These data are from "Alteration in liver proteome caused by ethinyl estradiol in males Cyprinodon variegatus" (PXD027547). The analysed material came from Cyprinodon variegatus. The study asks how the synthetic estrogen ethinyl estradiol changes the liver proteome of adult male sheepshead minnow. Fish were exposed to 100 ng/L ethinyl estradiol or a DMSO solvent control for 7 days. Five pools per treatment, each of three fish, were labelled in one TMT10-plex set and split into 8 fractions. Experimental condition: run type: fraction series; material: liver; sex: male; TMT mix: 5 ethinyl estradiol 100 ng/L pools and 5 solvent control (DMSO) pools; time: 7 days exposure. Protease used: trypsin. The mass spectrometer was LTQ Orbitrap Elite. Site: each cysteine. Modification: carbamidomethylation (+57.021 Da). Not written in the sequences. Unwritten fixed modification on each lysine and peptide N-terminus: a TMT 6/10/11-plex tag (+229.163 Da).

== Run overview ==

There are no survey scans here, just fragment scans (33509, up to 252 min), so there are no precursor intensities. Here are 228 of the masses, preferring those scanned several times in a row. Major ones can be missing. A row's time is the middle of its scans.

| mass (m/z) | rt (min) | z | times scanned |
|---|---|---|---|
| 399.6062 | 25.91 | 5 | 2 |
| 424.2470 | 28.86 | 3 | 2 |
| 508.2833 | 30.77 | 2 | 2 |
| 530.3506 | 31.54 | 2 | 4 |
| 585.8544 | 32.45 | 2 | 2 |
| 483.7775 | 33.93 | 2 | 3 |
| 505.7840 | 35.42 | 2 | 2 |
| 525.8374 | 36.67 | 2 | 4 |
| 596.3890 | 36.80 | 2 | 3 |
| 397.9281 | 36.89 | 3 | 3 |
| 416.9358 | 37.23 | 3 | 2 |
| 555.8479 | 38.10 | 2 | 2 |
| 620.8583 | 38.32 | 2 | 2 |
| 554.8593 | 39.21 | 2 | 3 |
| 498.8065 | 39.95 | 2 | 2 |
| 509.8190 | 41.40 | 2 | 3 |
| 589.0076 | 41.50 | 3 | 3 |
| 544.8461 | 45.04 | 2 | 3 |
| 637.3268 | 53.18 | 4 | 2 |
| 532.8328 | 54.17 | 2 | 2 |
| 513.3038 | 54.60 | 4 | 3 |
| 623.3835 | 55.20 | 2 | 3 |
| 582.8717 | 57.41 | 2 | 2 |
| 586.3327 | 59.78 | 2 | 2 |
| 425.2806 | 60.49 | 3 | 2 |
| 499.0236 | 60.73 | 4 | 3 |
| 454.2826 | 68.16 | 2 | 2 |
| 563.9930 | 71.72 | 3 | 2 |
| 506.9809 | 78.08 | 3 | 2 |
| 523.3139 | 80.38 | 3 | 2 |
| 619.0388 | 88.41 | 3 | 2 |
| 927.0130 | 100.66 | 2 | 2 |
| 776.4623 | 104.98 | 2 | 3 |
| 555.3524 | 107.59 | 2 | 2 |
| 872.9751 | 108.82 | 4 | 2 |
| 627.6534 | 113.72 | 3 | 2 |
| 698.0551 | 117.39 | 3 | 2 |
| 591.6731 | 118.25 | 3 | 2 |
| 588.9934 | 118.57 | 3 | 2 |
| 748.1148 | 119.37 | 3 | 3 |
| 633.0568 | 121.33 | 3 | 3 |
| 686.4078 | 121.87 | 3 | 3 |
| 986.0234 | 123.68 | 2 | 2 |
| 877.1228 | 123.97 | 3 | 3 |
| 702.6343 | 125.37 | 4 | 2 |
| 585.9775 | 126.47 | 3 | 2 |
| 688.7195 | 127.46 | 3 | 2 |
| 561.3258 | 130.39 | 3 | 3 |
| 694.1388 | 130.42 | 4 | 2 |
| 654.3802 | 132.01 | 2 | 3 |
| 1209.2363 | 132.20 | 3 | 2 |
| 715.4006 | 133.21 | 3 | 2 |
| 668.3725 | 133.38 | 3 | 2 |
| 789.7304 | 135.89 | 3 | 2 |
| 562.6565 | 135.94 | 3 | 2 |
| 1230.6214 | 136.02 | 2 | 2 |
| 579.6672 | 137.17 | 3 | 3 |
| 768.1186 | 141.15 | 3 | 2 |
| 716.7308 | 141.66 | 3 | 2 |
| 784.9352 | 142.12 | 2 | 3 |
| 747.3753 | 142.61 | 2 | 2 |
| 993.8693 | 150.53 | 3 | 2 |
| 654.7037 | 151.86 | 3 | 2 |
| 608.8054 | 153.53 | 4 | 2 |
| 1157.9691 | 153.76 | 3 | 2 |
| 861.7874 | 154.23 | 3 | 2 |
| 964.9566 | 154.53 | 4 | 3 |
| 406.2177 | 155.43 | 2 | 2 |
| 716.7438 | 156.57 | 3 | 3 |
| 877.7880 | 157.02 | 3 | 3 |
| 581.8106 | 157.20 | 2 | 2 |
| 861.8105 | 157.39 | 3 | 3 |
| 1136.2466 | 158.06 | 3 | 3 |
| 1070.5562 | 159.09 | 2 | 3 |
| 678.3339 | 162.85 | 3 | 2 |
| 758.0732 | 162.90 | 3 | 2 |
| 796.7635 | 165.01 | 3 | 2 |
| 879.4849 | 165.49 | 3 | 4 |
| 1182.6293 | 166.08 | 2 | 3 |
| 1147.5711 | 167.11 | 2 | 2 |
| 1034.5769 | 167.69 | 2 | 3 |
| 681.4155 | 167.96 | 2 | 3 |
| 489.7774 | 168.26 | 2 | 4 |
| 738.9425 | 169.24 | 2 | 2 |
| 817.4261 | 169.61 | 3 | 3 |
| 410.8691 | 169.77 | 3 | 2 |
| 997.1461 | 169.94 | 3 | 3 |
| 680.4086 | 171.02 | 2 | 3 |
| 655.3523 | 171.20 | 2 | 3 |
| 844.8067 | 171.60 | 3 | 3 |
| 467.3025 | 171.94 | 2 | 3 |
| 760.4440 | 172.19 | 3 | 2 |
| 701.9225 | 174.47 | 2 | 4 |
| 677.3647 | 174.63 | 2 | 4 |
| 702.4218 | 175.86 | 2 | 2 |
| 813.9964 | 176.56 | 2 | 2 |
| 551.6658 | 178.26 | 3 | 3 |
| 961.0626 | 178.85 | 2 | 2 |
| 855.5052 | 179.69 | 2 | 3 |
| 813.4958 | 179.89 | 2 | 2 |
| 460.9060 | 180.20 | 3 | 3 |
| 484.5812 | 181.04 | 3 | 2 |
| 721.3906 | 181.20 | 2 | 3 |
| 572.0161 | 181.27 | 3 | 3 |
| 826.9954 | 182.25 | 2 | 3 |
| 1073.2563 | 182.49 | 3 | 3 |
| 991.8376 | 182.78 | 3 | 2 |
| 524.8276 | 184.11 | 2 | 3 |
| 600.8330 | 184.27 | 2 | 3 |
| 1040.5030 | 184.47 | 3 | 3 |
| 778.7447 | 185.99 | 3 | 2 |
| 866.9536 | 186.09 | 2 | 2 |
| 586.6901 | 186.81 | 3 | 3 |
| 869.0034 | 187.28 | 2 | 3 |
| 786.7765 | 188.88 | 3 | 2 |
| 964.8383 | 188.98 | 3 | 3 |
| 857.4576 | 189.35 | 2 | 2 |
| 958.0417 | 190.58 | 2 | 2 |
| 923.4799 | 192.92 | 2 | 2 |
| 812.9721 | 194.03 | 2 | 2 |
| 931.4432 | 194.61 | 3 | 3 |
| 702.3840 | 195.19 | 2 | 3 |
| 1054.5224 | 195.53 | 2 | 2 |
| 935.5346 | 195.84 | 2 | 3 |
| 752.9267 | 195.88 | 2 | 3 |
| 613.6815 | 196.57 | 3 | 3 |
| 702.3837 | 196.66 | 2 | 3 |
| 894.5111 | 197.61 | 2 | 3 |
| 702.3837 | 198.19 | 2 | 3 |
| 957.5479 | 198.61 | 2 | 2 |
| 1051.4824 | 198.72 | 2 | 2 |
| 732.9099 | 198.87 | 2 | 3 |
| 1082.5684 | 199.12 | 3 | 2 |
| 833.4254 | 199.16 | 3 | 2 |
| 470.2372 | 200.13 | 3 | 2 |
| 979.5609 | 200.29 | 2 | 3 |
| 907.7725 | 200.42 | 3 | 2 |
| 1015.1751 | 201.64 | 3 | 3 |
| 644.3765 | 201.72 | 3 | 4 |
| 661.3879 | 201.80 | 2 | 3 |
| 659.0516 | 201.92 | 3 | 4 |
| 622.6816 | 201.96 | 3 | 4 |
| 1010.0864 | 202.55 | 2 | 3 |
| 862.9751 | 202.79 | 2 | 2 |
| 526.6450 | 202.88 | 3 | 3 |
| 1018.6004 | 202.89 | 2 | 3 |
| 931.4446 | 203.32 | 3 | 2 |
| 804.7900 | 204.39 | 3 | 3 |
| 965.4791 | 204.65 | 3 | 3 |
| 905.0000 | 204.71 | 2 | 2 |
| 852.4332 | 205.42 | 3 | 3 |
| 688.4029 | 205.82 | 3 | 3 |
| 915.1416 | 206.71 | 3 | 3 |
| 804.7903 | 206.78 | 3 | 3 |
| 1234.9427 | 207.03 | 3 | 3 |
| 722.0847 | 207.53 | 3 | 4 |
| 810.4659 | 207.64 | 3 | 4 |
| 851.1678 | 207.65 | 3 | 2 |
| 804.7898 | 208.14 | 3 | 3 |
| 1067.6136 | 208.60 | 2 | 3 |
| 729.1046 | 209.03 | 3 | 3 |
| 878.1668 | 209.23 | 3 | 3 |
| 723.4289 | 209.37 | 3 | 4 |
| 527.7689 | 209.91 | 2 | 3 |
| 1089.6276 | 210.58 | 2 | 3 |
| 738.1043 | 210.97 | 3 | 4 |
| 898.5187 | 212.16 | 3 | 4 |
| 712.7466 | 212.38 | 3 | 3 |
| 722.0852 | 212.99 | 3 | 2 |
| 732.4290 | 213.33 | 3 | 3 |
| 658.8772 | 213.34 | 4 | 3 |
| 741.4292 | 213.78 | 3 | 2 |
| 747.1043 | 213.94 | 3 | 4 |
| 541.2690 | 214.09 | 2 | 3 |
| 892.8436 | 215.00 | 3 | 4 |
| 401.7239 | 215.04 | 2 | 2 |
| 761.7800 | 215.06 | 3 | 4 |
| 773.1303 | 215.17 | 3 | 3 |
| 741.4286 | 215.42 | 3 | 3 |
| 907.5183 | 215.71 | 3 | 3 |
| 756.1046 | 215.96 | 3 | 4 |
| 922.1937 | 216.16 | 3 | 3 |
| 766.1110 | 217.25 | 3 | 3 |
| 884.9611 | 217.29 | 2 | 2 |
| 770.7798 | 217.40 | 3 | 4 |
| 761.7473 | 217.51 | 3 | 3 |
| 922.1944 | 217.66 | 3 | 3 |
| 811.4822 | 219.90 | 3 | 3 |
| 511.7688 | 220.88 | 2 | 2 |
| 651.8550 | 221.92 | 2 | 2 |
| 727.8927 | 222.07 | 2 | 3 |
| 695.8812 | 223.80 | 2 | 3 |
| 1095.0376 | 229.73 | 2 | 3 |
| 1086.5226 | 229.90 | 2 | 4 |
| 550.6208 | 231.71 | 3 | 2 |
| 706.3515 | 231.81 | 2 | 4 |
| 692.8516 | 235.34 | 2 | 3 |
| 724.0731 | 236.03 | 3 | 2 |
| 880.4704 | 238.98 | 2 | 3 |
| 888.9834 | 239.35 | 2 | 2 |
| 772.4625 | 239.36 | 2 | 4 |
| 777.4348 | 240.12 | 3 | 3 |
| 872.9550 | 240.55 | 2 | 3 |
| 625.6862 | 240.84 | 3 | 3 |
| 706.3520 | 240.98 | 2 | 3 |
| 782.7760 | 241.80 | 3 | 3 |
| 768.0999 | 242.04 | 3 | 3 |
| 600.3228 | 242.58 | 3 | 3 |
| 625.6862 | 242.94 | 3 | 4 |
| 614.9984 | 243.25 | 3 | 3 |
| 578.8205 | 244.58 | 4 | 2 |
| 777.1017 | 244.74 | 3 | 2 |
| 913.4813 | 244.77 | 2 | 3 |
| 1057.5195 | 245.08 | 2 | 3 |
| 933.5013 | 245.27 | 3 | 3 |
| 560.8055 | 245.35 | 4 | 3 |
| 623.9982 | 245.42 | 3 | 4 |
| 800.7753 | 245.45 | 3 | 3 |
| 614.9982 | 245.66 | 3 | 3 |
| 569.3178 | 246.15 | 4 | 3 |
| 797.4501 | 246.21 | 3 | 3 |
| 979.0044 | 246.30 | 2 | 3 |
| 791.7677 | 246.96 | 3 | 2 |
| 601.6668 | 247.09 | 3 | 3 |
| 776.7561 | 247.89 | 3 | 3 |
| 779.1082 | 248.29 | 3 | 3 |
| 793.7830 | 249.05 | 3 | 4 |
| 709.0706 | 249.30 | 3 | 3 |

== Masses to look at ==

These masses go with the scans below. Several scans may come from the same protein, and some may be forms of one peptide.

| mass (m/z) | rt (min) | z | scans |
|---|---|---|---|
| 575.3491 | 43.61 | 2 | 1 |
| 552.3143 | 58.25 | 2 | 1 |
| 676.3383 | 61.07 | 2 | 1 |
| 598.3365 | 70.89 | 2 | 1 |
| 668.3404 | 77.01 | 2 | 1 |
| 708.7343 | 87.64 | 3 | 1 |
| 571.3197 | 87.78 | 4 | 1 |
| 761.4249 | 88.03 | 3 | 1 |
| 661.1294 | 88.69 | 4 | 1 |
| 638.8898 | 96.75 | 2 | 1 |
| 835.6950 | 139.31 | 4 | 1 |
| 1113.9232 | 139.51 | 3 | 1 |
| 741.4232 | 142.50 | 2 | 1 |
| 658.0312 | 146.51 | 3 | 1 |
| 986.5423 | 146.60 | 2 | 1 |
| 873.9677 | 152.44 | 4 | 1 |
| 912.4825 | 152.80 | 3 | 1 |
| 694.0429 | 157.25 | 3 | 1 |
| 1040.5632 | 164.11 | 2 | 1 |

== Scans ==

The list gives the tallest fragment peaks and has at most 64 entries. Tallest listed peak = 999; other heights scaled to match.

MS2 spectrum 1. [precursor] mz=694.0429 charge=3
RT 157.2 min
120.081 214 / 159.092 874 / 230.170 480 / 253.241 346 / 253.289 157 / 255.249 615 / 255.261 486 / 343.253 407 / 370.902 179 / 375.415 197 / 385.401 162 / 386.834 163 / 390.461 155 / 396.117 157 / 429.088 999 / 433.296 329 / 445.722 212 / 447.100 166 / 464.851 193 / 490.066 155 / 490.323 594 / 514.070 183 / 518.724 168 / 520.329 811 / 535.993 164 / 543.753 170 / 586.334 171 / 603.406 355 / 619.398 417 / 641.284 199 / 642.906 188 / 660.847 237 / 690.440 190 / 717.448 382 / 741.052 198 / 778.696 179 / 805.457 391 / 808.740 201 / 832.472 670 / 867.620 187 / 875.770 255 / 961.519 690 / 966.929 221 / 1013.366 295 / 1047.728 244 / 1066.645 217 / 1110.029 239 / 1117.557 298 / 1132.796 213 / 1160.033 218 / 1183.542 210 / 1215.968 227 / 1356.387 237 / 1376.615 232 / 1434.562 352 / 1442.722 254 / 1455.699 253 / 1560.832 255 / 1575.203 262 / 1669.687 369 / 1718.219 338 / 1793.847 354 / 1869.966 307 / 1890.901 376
Putative IDs:
#1 LFINN[Deamidated]EWQDAVSGK (probable)
Source protein: aldehyde dehydrogenase (NAD(+)) (A0A3Q2D3U8)
Annotation: 120.081: F immonium, 159.092: W immonium, 230.170: cleaved tag, 343.253: b1, 433.296: y2, 490.323: b2, 520.329: y3, 603.406: b3, 619.398: y4, 690.440: y5, 717.448: b4, 805.457: y6, 832.472: b5, 961.519: b6

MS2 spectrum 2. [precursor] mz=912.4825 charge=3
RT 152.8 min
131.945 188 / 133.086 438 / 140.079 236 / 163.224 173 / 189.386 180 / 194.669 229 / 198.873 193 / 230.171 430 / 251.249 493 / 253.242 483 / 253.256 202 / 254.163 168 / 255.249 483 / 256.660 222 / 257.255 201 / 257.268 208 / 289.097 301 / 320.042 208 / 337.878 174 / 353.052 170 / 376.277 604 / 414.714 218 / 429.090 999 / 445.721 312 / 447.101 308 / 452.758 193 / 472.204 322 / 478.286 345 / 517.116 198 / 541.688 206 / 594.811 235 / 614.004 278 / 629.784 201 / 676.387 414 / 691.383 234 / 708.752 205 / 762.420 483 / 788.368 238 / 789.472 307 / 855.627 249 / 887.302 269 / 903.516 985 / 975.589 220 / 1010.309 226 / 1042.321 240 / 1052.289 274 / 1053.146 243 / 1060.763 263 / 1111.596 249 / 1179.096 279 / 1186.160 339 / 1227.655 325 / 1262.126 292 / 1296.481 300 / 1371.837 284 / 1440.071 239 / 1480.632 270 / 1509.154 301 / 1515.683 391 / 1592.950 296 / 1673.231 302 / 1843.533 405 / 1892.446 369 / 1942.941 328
Putative IDs:
#1 TFPTINPSTGEVICQVAEADK (probable)
Source protein: aldehyde dehydrogenase (NAD(+)) (A0A3Q2D3U8)
Annotation: 230.171: cleaved tag, 376.277: y1, 478.286: b2, 676.387: b4, 691.383: y4, 762.420: y5, 789.472: b5, 903.516: b6, 1227.655: b10-H2O

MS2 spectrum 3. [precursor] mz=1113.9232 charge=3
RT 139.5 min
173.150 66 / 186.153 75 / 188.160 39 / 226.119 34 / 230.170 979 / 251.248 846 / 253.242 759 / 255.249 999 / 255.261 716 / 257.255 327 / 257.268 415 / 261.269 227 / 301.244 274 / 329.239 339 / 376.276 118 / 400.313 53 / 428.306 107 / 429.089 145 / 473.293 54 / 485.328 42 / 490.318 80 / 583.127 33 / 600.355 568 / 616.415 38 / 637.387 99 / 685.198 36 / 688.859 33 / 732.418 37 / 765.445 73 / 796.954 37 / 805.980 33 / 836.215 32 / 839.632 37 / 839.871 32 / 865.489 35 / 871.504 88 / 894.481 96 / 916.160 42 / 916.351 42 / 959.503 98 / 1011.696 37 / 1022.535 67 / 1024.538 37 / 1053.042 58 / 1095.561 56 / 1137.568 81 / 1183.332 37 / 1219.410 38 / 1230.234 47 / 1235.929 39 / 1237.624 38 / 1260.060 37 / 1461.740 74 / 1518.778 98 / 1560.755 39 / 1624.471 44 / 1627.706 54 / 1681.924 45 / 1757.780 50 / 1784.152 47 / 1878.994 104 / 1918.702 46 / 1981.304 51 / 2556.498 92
Putative IDs:
#1 VVGDPFDFKTEQGPQVDQEQFNK (secure)
Source protein: aldehyde dehydrogenase (NAD(+)) (A0A3Q2D3U8)
Annotation: 230.170: cleaved tag, 301.244: a1, 329.239: b1, 376.276: y1, 400.313: a2, 428.306: b2, 473.293: y2-NH3, 485.328: b3, 490.318: y2, 600.355: b4, 637.387: y3, 732.418: b9++, 765.445: y4, 894.481: y5, 959.503: b7, 1022.535: y6, 1137.568: y7, 1461.740: y10, 1518.778: y11, 1878.994: b13

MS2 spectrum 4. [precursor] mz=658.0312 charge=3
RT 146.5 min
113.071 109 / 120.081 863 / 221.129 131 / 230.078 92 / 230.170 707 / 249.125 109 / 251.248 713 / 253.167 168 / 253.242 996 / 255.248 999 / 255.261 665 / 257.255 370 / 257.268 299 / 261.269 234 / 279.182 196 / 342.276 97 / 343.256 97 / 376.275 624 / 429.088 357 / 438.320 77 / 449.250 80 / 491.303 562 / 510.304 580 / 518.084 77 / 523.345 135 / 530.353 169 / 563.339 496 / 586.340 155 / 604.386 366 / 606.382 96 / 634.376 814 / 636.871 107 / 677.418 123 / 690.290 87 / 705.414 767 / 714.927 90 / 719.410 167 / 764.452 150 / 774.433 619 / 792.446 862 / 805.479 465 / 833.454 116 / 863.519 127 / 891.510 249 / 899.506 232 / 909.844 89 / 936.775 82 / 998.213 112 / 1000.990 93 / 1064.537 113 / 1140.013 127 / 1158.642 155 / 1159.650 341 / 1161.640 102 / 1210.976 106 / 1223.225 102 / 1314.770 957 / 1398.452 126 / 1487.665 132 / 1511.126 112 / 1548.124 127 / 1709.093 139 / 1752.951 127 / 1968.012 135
Putative IDs:
#1 YGLAASVFTNDIDK (secure)
Source protein: aldehyde dehydrogenase (NAD(+)) (A0A3Q2D3U8)
Annotation: 120.081: F immonium, 230.170: cleaved tag, 376.275: y1, 491.303: y2, 563.339: b3, 604.386: y3, 606.382: a4, 634.376: b4, 677.418: a5, 705.414: b5, 719.410: y4, 764.452: a6, 774.433: b6-H2O, 792.446: b6, 833.454: y5, 863.519: a7, 891.510: b7, 1064.537: y7-NH3

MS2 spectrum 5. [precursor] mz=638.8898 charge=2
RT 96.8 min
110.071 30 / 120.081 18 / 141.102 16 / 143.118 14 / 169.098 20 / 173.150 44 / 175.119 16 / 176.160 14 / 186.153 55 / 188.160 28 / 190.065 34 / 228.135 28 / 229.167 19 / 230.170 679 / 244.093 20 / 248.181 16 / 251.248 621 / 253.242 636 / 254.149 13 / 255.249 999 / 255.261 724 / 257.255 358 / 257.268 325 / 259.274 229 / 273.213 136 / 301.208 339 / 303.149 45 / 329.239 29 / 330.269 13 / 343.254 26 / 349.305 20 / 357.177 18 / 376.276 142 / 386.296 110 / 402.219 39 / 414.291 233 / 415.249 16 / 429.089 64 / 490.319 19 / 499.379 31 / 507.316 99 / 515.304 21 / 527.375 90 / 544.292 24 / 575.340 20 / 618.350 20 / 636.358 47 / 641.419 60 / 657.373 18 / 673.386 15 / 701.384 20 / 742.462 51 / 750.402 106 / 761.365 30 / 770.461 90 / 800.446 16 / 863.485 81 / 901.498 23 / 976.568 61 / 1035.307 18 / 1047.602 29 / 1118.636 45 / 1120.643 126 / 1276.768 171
Putative IDs:
#1 AIINEMK (secure)
Source protein: Peptidyl-prolyl cis-trans isomerase D (A0A3Q2FHT8)
Annotation: 230.170: cleaved tag, 273.213: a1, 301.208: b1, 357.177: INE internal, 376.276: y1, 386.296: a2, 414.291: b2, 499.379: a3, 507.316: y2, 527.375: b3, 618.350: y3-H2O, 636.358: y3, 641.419: b4, 742.462: a5, 750.402: y4, 770.461: b5, 863.485: y5, 901.498: b6, 976.568: y6, 1276.768: p

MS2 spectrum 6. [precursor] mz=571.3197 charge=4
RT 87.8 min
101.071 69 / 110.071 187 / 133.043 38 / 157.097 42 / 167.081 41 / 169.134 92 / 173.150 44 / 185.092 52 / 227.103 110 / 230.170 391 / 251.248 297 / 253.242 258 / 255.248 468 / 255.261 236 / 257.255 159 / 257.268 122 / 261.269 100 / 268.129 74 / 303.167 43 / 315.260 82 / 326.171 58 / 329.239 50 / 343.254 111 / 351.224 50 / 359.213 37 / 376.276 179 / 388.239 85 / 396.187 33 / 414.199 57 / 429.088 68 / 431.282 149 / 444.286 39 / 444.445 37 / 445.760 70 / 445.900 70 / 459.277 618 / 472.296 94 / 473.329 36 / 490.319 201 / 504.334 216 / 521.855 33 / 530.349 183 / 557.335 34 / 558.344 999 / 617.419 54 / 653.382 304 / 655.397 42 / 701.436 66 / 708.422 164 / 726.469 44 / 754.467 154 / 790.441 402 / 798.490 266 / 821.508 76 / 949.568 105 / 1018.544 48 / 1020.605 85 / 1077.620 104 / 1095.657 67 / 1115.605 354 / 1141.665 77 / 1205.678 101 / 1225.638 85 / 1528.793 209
Putative IDs:
#1 GTAVPVPSTQPEVHYNK (secure)
Source protein: aldehyde dehydrogenase (NAD(+)) (A0A3Q2D3U8)
Annotation: 101.071: Q immonium, 110.071: H immonium, 157.097: PS-CO internal, 167.081: PS-H2O internal, 185.092: PS internal, 227.103: PE internal, 230.170: cleaved tag, 326.171: PEV internal, 376.276: y1, 388.239: b2, 414.199: PSTQ internal, 431.282: a3, 459.277: b3, 490.319: y2, 530.349: a4, 558.344: b4, 653.382: y3, 655.397: b5, 726.469: a6, 754.467: b6, 790.441: y4, 1018.544: y6, 1115.605: y7, 1528.793: y11

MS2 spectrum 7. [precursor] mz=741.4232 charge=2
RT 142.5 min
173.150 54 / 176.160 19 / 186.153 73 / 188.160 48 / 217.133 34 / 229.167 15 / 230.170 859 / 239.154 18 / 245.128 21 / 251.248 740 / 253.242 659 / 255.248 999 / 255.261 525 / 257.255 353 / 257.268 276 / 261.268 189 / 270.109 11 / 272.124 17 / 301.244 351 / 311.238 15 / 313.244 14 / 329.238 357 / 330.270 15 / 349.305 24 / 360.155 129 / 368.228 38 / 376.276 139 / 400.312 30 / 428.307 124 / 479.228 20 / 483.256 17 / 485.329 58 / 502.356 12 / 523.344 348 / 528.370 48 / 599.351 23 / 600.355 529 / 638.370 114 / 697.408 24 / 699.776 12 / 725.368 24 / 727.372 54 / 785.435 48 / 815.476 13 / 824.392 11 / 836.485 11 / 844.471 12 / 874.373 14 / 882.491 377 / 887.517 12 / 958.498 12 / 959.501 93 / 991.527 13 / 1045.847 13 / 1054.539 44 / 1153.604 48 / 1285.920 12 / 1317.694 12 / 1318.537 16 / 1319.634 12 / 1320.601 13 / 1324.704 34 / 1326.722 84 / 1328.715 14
Relative to scan 3, this peptide measures about 1857.92 Da lighter. Shared peaks include that scan's b1, b2, b3, b4, b7 and y1.
Putative IDs:
#1 VVGDPFDFK (secure)
Source protein: aldehyde dehydrogenase (NAD(+)) (A0A3Q2D3U8)
Annotation: 230.170: cleaved tag, 270.109: GDP internal, 272.124: VGD internal, 301.244: a1, 329.238: b1, 360.155: DPF internal, 376.276: y1, 400.312: a2, 428.307: b2, 485.329: b3, 523.344: y2, 600.355: b4, 638.370: y3, 697.408: b5, 785.435: y4, 844.471: b6, 882.491: y5, 959.501: b7, 1054.539: y7, 1153.604: y8

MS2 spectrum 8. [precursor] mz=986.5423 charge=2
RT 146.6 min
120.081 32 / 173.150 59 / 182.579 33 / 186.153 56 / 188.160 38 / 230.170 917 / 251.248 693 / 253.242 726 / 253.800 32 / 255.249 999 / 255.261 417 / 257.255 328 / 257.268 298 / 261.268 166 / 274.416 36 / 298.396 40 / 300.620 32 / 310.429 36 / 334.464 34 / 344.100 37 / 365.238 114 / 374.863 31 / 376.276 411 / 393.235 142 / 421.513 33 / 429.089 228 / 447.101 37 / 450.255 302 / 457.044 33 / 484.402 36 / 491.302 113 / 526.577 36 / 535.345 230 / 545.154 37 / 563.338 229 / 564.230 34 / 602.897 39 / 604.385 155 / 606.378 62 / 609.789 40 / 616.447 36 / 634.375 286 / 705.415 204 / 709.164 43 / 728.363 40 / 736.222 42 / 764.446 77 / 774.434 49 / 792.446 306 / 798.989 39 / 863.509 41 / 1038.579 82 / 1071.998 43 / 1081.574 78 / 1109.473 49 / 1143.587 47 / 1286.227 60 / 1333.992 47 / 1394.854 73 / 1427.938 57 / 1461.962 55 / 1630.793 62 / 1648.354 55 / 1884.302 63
Same neutral mass as scan 4, in a different charge state and at about the same time. The peaks in common include that scan's b3, b4, b5, b6, y1, y2 and y3.
Putative IDs:
#1 YGLAASVFTNDIDK (secure)
Source protein: aldehyde dehydrogenase (NAD(+)) (A0A3Q2D3U8)
Annotation: 120.081: F immonium, 230.170: cleaved tag, 365.238: a1, 376.276: y1, 393.235: b1, 450.255: b2, 491.302: y2, 535.345: a3, 563.338: b3, 604.385: y3, 606.378: a4, 634.375: b4, 705.415: b5, 764.446: a6, 774.434: b6-H2O, 792.446: b6, 1038.579: b8, 1081.574: y7

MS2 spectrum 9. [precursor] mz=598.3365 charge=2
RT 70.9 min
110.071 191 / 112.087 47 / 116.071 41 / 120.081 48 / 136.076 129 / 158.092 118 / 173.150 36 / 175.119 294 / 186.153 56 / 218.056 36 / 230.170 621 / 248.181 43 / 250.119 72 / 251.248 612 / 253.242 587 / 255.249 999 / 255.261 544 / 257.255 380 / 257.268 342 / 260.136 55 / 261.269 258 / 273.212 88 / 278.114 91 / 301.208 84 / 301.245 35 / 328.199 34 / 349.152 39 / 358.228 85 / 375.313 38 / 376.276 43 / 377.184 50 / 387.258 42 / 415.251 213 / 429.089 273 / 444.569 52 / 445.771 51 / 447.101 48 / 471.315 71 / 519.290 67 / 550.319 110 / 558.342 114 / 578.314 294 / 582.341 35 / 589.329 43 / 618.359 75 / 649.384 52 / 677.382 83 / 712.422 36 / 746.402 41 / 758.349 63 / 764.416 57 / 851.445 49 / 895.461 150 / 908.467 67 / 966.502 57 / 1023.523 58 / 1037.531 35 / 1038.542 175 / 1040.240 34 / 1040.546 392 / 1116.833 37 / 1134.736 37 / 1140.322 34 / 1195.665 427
Putative IDs:
#1 ANYVSSGLR (secure)
Source protein: aldehyde dehydrogenase (NAD(+)) (A0A3Q2D3U8)
Annotation: 112.087: R-NH3 immonium, 136.076: Y immonium, 158.092: y1-NH3, 175.119: y1, 230.170: cleaved tag, 273.212: a1, 301.208: b1, 328.199: y3-NH3, 377.184: NYV internal, 387.258: a2, 415.251: b2, 519.290: y5, 550.319: a3, 578.314: b3, 589.329: p-H2O++, 618.359: y6, 649.384: a4, 677.382: b4, 746.402: b5-H2O, 764.416: b5, 851.445: b6, 895.461: y8, 908.467: b7, 1195.665: p

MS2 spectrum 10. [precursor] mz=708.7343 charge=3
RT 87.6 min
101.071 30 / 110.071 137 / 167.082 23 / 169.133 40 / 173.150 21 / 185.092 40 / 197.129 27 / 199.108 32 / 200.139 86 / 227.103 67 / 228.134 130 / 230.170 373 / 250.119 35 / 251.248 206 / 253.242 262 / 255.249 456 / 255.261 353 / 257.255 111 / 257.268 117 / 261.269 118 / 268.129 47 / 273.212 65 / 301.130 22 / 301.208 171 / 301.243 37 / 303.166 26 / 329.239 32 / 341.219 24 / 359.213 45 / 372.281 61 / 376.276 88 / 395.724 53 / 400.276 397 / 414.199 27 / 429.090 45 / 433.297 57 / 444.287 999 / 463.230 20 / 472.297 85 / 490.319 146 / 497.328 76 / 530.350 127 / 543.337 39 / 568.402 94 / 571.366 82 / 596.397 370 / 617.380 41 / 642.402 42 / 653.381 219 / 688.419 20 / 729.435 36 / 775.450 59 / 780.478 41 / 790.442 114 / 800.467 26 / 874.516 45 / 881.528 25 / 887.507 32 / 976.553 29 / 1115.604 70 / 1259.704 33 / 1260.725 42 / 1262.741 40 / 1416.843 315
Compared with scan 6, the neutral mass is about 158.07 Da lighter. Shared peaks include that scan's y1, y2, y3, y4 and y7. Moved by the same mass: scan 6's b3 to 301.208 (b1 here), b4 to 400.276 (b2 here), b5 to 497.328 (b3 here), b6 to 596.397 (b4 here).
Putative IDs:
#1 AVPVPSTQPEVHYNK (secure)
Source protein: aldehyde dehydrogenase (NAD(+)) (A0A3Q2D3U8)
Annotation: 101.071: Q immonium, 110.071: H immonium, 230.170: cleaved tag, 273.212: a1, 301.208: b1, 372.281: a2, 376.276: y1, 395.724: y4++, 400.276: b2, 414.199: PSTQ internal, 463.230: PEVH internal, 490.319: y2, 497.328: b3, 568.402: a4, 596.397: b4, 653.381: y3, 780.478: b6, 790.442: y4, 881.528: b7, 1115.604: y7

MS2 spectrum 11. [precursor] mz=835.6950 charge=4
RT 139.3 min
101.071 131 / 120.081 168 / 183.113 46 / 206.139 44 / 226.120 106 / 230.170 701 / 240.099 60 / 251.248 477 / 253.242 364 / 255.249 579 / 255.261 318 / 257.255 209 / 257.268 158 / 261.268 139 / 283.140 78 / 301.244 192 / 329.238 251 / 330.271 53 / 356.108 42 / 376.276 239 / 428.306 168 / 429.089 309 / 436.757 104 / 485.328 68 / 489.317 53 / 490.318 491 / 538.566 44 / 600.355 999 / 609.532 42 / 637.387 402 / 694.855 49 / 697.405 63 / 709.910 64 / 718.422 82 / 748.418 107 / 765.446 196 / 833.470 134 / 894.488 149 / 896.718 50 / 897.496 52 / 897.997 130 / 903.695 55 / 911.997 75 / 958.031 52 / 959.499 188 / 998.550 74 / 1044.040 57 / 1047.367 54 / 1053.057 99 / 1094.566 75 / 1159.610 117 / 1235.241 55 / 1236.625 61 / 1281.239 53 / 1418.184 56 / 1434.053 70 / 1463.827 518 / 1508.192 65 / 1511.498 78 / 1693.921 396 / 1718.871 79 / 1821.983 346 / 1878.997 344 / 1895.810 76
Same neutral mass as scan 3, in a different charge state and at about the same time. The peaks in common include that scan's b4, b7, b13, y1, y2, y3, y4 and y5.
Putative IDs:
#1 VVGDPFDFKTEQGPQVDQEQFNK (secure)
Source protein: aldehyde dehydrogenase (NAD(+)) (A0A3Q2D3U8)
Annotation: 101.071: Q immonium, 120.081: F immonium, 226.120: PQ internal, 230.170: cleaved tag, 283.140: QGP internal, 301.244: a1, 329.238: b1, 376.276: y1, 428.306: b2, 485.328: b3, 490.318: y2, 600.355: b4, 637.387: y3, 697.405: b5, 748.418: y4-NH3, 765.446: y4, 894.488: y5, 959.499: b7, 1044.040: b15-NH3++, 1159.610: b17++, 1463.827: b9, 1693.921: b11, 1821.983: b12, 1878.997: b13

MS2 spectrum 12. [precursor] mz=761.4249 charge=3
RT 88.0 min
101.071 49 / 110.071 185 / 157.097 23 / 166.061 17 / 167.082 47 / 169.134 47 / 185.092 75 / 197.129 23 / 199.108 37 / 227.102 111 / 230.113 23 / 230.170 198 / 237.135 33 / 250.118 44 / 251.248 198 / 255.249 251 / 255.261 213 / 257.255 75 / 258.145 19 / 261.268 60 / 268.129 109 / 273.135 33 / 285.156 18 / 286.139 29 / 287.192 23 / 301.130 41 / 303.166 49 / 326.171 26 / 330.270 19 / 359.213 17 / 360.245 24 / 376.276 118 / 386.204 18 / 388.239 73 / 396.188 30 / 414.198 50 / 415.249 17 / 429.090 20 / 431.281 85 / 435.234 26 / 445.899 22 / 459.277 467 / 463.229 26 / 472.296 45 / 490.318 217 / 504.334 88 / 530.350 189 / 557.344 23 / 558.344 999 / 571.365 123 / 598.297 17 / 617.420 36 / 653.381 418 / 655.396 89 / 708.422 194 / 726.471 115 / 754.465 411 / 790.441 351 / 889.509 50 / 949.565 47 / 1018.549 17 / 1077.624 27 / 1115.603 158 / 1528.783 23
The same neutral mass as scan 6, in a different charge state and at about the same time. Recurring here: scan 6's b6, y1, y2, y3, y4, y6, y7 and y11.
Putative IDs:
#1 GTAVPVPSTQPEVHYNK (secure)
Source protein: aldehyde dehydrogenase (NAD(+)) (A0A3Q2D3U8)
Annotation: 101.071: Q immonium, 110.071: H immonium, 157.097: PS-CO internal, 167.082: PS-H2O internal, 169.134: VP-CO internal, 185.092: PS internal, 197.129: VP internal, 199.108: PE-CO internal, 227.102: PE internal, 230.113: TQ internal, 230.170: cleaved tag, 237.135: VH internal, 268.129: PST-H2O internal, 273.135: HY-CO internal, 286.139: PST internal, 287.192: b1, 301.130: HY internal, 326.171: PEV internal, 360.245: a2, 376.276: y1, 388.239: b2, 414.198: PSTQ internal, 431.281: a3, 459.277: b3, 463.229: PEVH internal, 490.318: y2, 530.350: a4, 558.344: b4, 653.381: y3, 655.396: b5, 726.471: a6, 754.465: b6, 790.441: y4, 889.509: y5, 1018.549: y6, 1115.603: y7, 1528.783: y11

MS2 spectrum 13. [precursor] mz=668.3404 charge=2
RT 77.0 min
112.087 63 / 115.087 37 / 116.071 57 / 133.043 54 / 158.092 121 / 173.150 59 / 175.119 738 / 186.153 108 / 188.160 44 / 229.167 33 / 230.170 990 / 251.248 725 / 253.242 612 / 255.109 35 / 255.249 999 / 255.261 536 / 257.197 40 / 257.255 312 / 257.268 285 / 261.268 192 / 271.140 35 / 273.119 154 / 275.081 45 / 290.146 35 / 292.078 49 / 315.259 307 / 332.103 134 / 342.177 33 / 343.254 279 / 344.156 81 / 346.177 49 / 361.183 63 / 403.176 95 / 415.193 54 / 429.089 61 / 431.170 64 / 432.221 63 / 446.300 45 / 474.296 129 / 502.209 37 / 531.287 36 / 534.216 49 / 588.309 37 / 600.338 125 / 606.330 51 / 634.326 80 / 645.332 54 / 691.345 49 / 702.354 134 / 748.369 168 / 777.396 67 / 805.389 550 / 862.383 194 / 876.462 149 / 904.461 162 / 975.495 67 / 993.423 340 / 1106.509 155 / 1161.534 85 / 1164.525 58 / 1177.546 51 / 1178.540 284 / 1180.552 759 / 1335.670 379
Putative IDs:
#1 LMCGGGVAADR (secure)
Source protein: aldehyde dehydrogenase (NAD(+)) (A0A3Q2D3U8)
Annotation: 112.087: R-NH3 immonium, 133.043: C(cam) immonium, 158.092: y1-NH3, 175.119: y1, 230.170: cleaved tag, 271.140: GGGV internal, 273.119: y2-NH3, 275.081: CGG internal, 290.146: y2, 315.259: a1, 332.103: CGGG internal, 343.254: b1, 344.156: y3-NH3, 361.183: y3, 415.193: y4-NH3, 432.221: y4, 446.300: a2, 474.296: b2, 531.287: y5, 588.309: y6, 606.330: a3, 634.326: b3, 645.332: y7, 691.345: b4, 702.354: y8, 748.369: b5, 777.396: a6, 805.389: b6, 862.383: y9, 876.462: a7, 904.461: b7, 975.495: b8, 993.423: y10, 1335.670: p

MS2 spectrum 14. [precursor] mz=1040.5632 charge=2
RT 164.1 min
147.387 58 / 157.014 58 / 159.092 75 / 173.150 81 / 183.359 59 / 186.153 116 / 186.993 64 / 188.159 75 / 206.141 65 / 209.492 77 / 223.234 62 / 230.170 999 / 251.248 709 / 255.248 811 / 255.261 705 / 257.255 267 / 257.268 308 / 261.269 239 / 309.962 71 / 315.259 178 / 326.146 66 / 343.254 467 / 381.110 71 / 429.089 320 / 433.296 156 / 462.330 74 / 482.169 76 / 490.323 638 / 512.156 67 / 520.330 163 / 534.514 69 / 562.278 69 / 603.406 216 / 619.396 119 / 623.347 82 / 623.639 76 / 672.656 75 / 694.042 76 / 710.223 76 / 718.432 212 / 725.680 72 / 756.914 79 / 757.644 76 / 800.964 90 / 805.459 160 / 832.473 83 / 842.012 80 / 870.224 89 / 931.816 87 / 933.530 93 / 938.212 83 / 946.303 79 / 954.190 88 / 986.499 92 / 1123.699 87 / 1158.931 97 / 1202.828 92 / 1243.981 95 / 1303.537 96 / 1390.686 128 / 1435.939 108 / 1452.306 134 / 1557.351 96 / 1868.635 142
The same neutral mass as scan 1, in a different charge state, but 7 min later. A modification may sit on another residue here, which would move the fragments between the two sites. Recurring here: that scan's b1, b2, b3, b5, y2, y3, y4 and y6.
Putative IDs:
#1 LFIN[Deamidated]NEWQDAVSGK (secure)
Source protein: aldehyde dehydrogenase (NAD(+)) (A0A3Q2D3U8)
Annotation: 159.092: W immonium, 230.170: cleaved tag, 315.259: a1, 343.254: b1, 433.296: y2, 462.330: a2, 490.323: b2, 520.330: y3, 603.406: b3, 619.396: y4, 718.432: b4, 805.459: y6, 832.473: b5, 933.530: y7, 1390.686: b9

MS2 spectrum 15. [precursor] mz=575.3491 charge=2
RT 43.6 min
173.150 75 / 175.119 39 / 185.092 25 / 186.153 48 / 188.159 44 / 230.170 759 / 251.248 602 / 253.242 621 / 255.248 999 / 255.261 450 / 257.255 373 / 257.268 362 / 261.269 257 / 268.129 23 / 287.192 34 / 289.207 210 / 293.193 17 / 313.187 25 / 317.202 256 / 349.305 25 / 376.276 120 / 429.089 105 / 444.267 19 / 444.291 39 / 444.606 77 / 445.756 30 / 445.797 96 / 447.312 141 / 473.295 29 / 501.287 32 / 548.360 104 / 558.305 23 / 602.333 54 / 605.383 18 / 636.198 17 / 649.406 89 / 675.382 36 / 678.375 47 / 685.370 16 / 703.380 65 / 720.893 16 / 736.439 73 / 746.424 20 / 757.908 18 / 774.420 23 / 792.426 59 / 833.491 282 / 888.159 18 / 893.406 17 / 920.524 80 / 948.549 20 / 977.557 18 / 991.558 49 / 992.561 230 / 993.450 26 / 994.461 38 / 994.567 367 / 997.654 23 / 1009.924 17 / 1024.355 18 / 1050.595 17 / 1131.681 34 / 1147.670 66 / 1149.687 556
Putative IDs:
#1 SPSTTAK (probable)
Source protein: Clathrin interactor 1a (A0A3Q2CV49)
Annotation: 230.170: cleaved tag, 289.207: a1, 317.202: b1, 376.276: y1, 447.312: y2, 473.295: a3, 501.287: b3, 548.360: y3, 602.333: b4, 649.406: y4, 675.382: a5, 685.370: b5-H2O, 703.380: b5, 736.439: y5, 746.424: a6, 774.420: b6, 833.491: y6, 1149.687: p

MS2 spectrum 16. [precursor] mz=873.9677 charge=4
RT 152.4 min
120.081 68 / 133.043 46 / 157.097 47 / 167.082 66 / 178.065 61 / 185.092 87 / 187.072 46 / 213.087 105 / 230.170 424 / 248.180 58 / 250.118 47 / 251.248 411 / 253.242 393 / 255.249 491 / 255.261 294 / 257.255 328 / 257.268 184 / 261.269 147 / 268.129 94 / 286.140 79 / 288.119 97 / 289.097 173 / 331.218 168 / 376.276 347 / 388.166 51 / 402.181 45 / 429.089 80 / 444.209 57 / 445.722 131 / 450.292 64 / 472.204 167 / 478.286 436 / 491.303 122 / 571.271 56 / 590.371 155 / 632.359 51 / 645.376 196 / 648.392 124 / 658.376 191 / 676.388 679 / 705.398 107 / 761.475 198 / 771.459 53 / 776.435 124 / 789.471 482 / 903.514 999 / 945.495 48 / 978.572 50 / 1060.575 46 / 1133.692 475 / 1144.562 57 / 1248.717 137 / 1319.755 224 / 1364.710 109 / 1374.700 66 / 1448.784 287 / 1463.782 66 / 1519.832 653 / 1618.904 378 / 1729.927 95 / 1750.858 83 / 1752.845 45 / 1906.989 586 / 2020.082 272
Compared with scan 2, the neutral mass is about 757.42 Da heavier. The peaks in common include scan 2's b2, b4, b5, b6 and y1. Shifted by that mass: that scan's y5 to 1519.832 (y10 here).
Putative IDs:
#1 TFPTINPSTGEVICQVAEADKADVDK (secure)
Source protein: aldehyde dehydrogenase (NAD(+)) (A0A3Q2D3U8)
Annotation: 120.081: F immonium, 133.043: C(cam) immonium, 157.097: PS-CO internal, 167.082: PS-H2O internal, 185.092: PS internal, 187.072: GE internal, 230.170: cleaved tag, 268.129: PST-H2O internal, 286.140: PST internal, 288.119: TGE internal, 289.097: CQ internal, 331.218: b1, 376.276: y1, 388.166: CQV internal, 402.181: ICQ internal, 450.292: a2, 472.204: PSTGE internal, 478.286: b2, 491.303: y2, 571.271: PSTGEV internal, 590.371: y3, 648.392: a4, 658.376: b4-H2O, 676.388: b4, 705.398: y4, 761.475: a5, 771.459: b5-H2O, 776.435: y5, 789.471: b5, 903.514: b6, 945.495: y13-NH3++, 1133.692: y6, 1248.717: y7, 1319.755: y8, 1374.700: b11, 1519.832: y10, 1618.904: y11, 1729.927: y12-NH3, 1906.989: y13, 2020.082: y14

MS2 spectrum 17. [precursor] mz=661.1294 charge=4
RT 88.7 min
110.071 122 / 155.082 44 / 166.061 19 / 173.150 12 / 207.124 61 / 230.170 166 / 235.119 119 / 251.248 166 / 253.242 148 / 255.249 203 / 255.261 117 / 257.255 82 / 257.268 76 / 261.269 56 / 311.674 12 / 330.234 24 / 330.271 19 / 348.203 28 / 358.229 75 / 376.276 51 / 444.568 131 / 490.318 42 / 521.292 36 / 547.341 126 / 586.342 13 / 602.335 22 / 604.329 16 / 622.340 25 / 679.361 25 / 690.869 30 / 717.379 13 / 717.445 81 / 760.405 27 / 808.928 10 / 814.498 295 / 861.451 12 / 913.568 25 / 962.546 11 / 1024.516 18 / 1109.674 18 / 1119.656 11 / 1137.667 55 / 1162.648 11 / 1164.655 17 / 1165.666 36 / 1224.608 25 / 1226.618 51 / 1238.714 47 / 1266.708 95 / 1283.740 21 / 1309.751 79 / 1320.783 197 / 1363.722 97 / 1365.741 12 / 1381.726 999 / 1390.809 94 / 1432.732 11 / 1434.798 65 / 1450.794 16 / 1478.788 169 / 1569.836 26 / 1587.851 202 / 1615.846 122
Putative IDs:
#1 QYTGTKEDPHIVPGIGNK (secure)
Source protein: Cytochrome c oxidase subunit 5B, mitochondrial (A0A3Q2CEI9)
Annotation: 110.071: H immonium, 155.082: PG internal, 207.124: PH-CO internal, 230.170: cleaved tag, 235.119: PH internal, 330.234: a1, 348.203: PHI internal, 358.229: b1, 376.276: y1, 490.318: y2, 521.292: b2, 547.341: y3, 602.335: KED internal, 604.329: b3-H2O, 622.340: b3, 679.361: b4, 717.445: y5, 814.498: y6, 913.568: y7, 1109.674: a6, 1119.656: b6-H2O, 1137.667: b6, 1238.714: a7, 1266.708: b7, 1363.722: b8-H2O, 1381.726: b8, 1450.794: a9, 1478.788: b9, 1587.851: a10, 1615.846: b10

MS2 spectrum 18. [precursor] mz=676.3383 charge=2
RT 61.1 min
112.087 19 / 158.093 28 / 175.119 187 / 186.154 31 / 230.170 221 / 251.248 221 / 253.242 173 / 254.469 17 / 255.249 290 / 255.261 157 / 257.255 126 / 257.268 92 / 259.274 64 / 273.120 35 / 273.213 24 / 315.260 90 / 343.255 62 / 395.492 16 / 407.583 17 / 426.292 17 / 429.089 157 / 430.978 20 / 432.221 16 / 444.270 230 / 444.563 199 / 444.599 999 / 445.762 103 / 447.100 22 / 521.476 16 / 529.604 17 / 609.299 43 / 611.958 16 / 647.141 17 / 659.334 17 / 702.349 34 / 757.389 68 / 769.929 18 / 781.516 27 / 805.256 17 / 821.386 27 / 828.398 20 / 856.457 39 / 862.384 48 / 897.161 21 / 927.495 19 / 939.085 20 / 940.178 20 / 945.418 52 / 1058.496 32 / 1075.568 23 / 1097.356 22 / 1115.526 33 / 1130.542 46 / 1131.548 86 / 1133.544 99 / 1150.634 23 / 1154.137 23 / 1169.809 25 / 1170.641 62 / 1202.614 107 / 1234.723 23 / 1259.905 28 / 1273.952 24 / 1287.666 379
Against scan 13, the neutral mass is about 16.00 Da heavier. The peaks in common include scan 13's b1, y1, y4, y8 and y9. Moved by the same mass: scan 13's b6 to 821.386.
Putative IDs:
#1 LM[Oxidation]CGGGVAADR (probable)
Source protein: aldehyde dehydrogenase (NAD(+)) (A0A3Q2D3U8)
Annotation: 112.087: R-NH3 immonium, 158.093: y1-NH3, 175.119: y1, 230.170: cleaved tag, 273.120: y2-NH3, 315.260: a1, 343.255: b1, 426.292: b2-CH4SO, 432.221: y4, 702.349: y8, 757.389: b6-CH4SO, 821.386: b6, 856.457: b7-CH4SO, 862.384: y9, 927.495: b8-CH4SO, 945.418: y10-CH4SO

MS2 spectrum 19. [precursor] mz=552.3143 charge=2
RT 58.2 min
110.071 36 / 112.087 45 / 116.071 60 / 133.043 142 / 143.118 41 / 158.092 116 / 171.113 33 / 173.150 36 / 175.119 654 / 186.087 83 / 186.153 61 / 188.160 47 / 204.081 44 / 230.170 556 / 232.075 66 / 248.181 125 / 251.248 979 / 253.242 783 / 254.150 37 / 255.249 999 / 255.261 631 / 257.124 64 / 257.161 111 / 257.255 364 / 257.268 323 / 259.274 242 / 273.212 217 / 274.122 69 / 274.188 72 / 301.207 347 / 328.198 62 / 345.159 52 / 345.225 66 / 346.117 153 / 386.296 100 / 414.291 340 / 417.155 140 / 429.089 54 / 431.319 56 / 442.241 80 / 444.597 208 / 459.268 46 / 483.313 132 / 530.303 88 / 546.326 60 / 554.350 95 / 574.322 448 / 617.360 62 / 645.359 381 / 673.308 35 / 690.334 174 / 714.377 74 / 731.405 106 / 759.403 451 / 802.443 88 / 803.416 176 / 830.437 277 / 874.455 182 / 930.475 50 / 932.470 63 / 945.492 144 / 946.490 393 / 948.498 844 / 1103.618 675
Putative IDs:
#1 AICANAVR (secure)
Source protein: ATP synthase F1 subunit epsilon (A0A3Q2G902)
Annotation: 112.087: R-NH3 immonium, 133.043: C(cam) immonium, 158.092: y1-NH3, 175.119: y1, 230.170: cleaved tag, 257.124: ANA internal, 257.161: y2-NH3, 273.212: a1, 274.188: y2, 301.207: b1, 328.198: y3-NH3, 345.159: ICA internal, 345.225: y3, 346.117: CAN internal, 386.296: a2, 414.291: b2, 417.155: CANA internal, 442.241: y4-NH3, 459.268: y4, 530.303: y5, 546.326: a3, 574.322: b3, 617.360: a4, 645.359: b4, 673.308: y6-NH3, 690.334: y6, 731.405: a5, 759.403: b5, 802.443: a6, 803.416: y7, 830.437: b6, 1103.618: p

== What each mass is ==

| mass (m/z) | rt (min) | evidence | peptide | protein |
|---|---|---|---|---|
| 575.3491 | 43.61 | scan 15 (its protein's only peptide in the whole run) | SPSTTAK | Clathrin interactor 1a (A0A3Q2CV49) (rests on one peptide) |
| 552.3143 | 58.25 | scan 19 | AICANAVR | ATP synthase F1 subunit epsilon (A0A3Q2G902) |
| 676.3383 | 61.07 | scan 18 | LM[Oxidation]CGGGVAADR | aldehyde dehydrogenase (NAD(+)) (A0A3Q2D3U8) |
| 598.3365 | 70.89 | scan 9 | ANYVSSGLR | aldehyde dehydrogenase (NAD(+)) (A0A3Q2D3U8) |
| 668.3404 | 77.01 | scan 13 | LMCGGGVAADR | aldehyde dehydrogenase (NAD(+)) (A0A3Q2D3U8) |
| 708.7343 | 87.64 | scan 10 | AVPVPSTQPEVHYNK | aldehyde dehydrogenase (NAD(+)) (A0A3Q2D3U8) |
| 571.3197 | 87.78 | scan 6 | GTAVPVPSTQPEVHYNK | aldehyde dehydrogenase (NAD(+)) (A0A3Q2D3U8) |
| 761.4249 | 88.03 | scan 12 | GTAVPVPSTQPEVHYNK | aldehyde dehydrogenase (NAD(+)) (A0A3Q2D3U8) |
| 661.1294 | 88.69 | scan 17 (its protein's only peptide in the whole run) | QYTGTKEDPHIVPGIGNK | Cytochrome c oxidase subunit 5B, mitochondrial (A0A3Q2CEI9) (rests on one peptide) |
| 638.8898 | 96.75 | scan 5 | AIINEMK | Peptidyl-prolyl cis-trans isomerase D (A0A3Q2FHT8) |
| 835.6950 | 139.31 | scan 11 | VVGDPFDFKTEQGPQVDQEQFNK | aldehyde dehydrogenase (NAD(+)) (A0A3Q2D3U8) |
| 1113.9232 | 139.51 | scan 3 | VVGDPFDFKTEQGPQVDQEQFNK | aldehyde dehydrogenase (NAD(+)) (A0A3Q2D3U8) |
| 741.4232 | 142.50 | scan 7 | VVGDPFDFK | aldehyde dehydrogenase (NAD(+)) (A0A3Q2D3U8) |
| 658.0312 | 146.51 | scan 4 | YGLAASVFTNDIDK | aldehyde dehydrogenase (NAD(+)) (A0A3Q2D3U8) |
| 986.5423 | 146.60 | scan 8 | YGLAASVFTNDIDK | aldehyde dehydrogenase (NAD(+)) (A0A3Q2D3U8) |
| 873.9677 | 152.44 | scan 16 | TFPTINPSTGEVICQVAEADKADVDK | aldehyde dehydrogenase (NAD(+)) (A0A3Q2D3U8) |
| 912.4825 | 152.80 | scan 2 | TFPTINPSTGEVICQVAEADK | aldehyde dehydrogenase (NAD(+)) (A0A3Q2D3U8) |
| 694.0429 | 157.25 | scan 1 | LFINN[Deamidated]EWQDAVSGK | aldehyde dehydrogenase (NAD(+)) (A0A3Q2D3U8) |
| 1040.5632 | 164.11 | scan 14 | LFIN[Deamidated]NEWQDAVSGK | aldehyde dehydrogenase (NAD(+)) (A0A3Q2D3U8) |

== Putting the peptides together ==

- Scans 1, 2, 3, 4, 6, 7, 8, 9, 10, 11, 12, 13, 14, 16 and 18: 10 peptides of aldehyde dehydrogenase (NAD(+)) (A0A3Q2D3U8). These scans cover residues 22-78, 347-369, 384-394 and 442-464 of its 517 residues.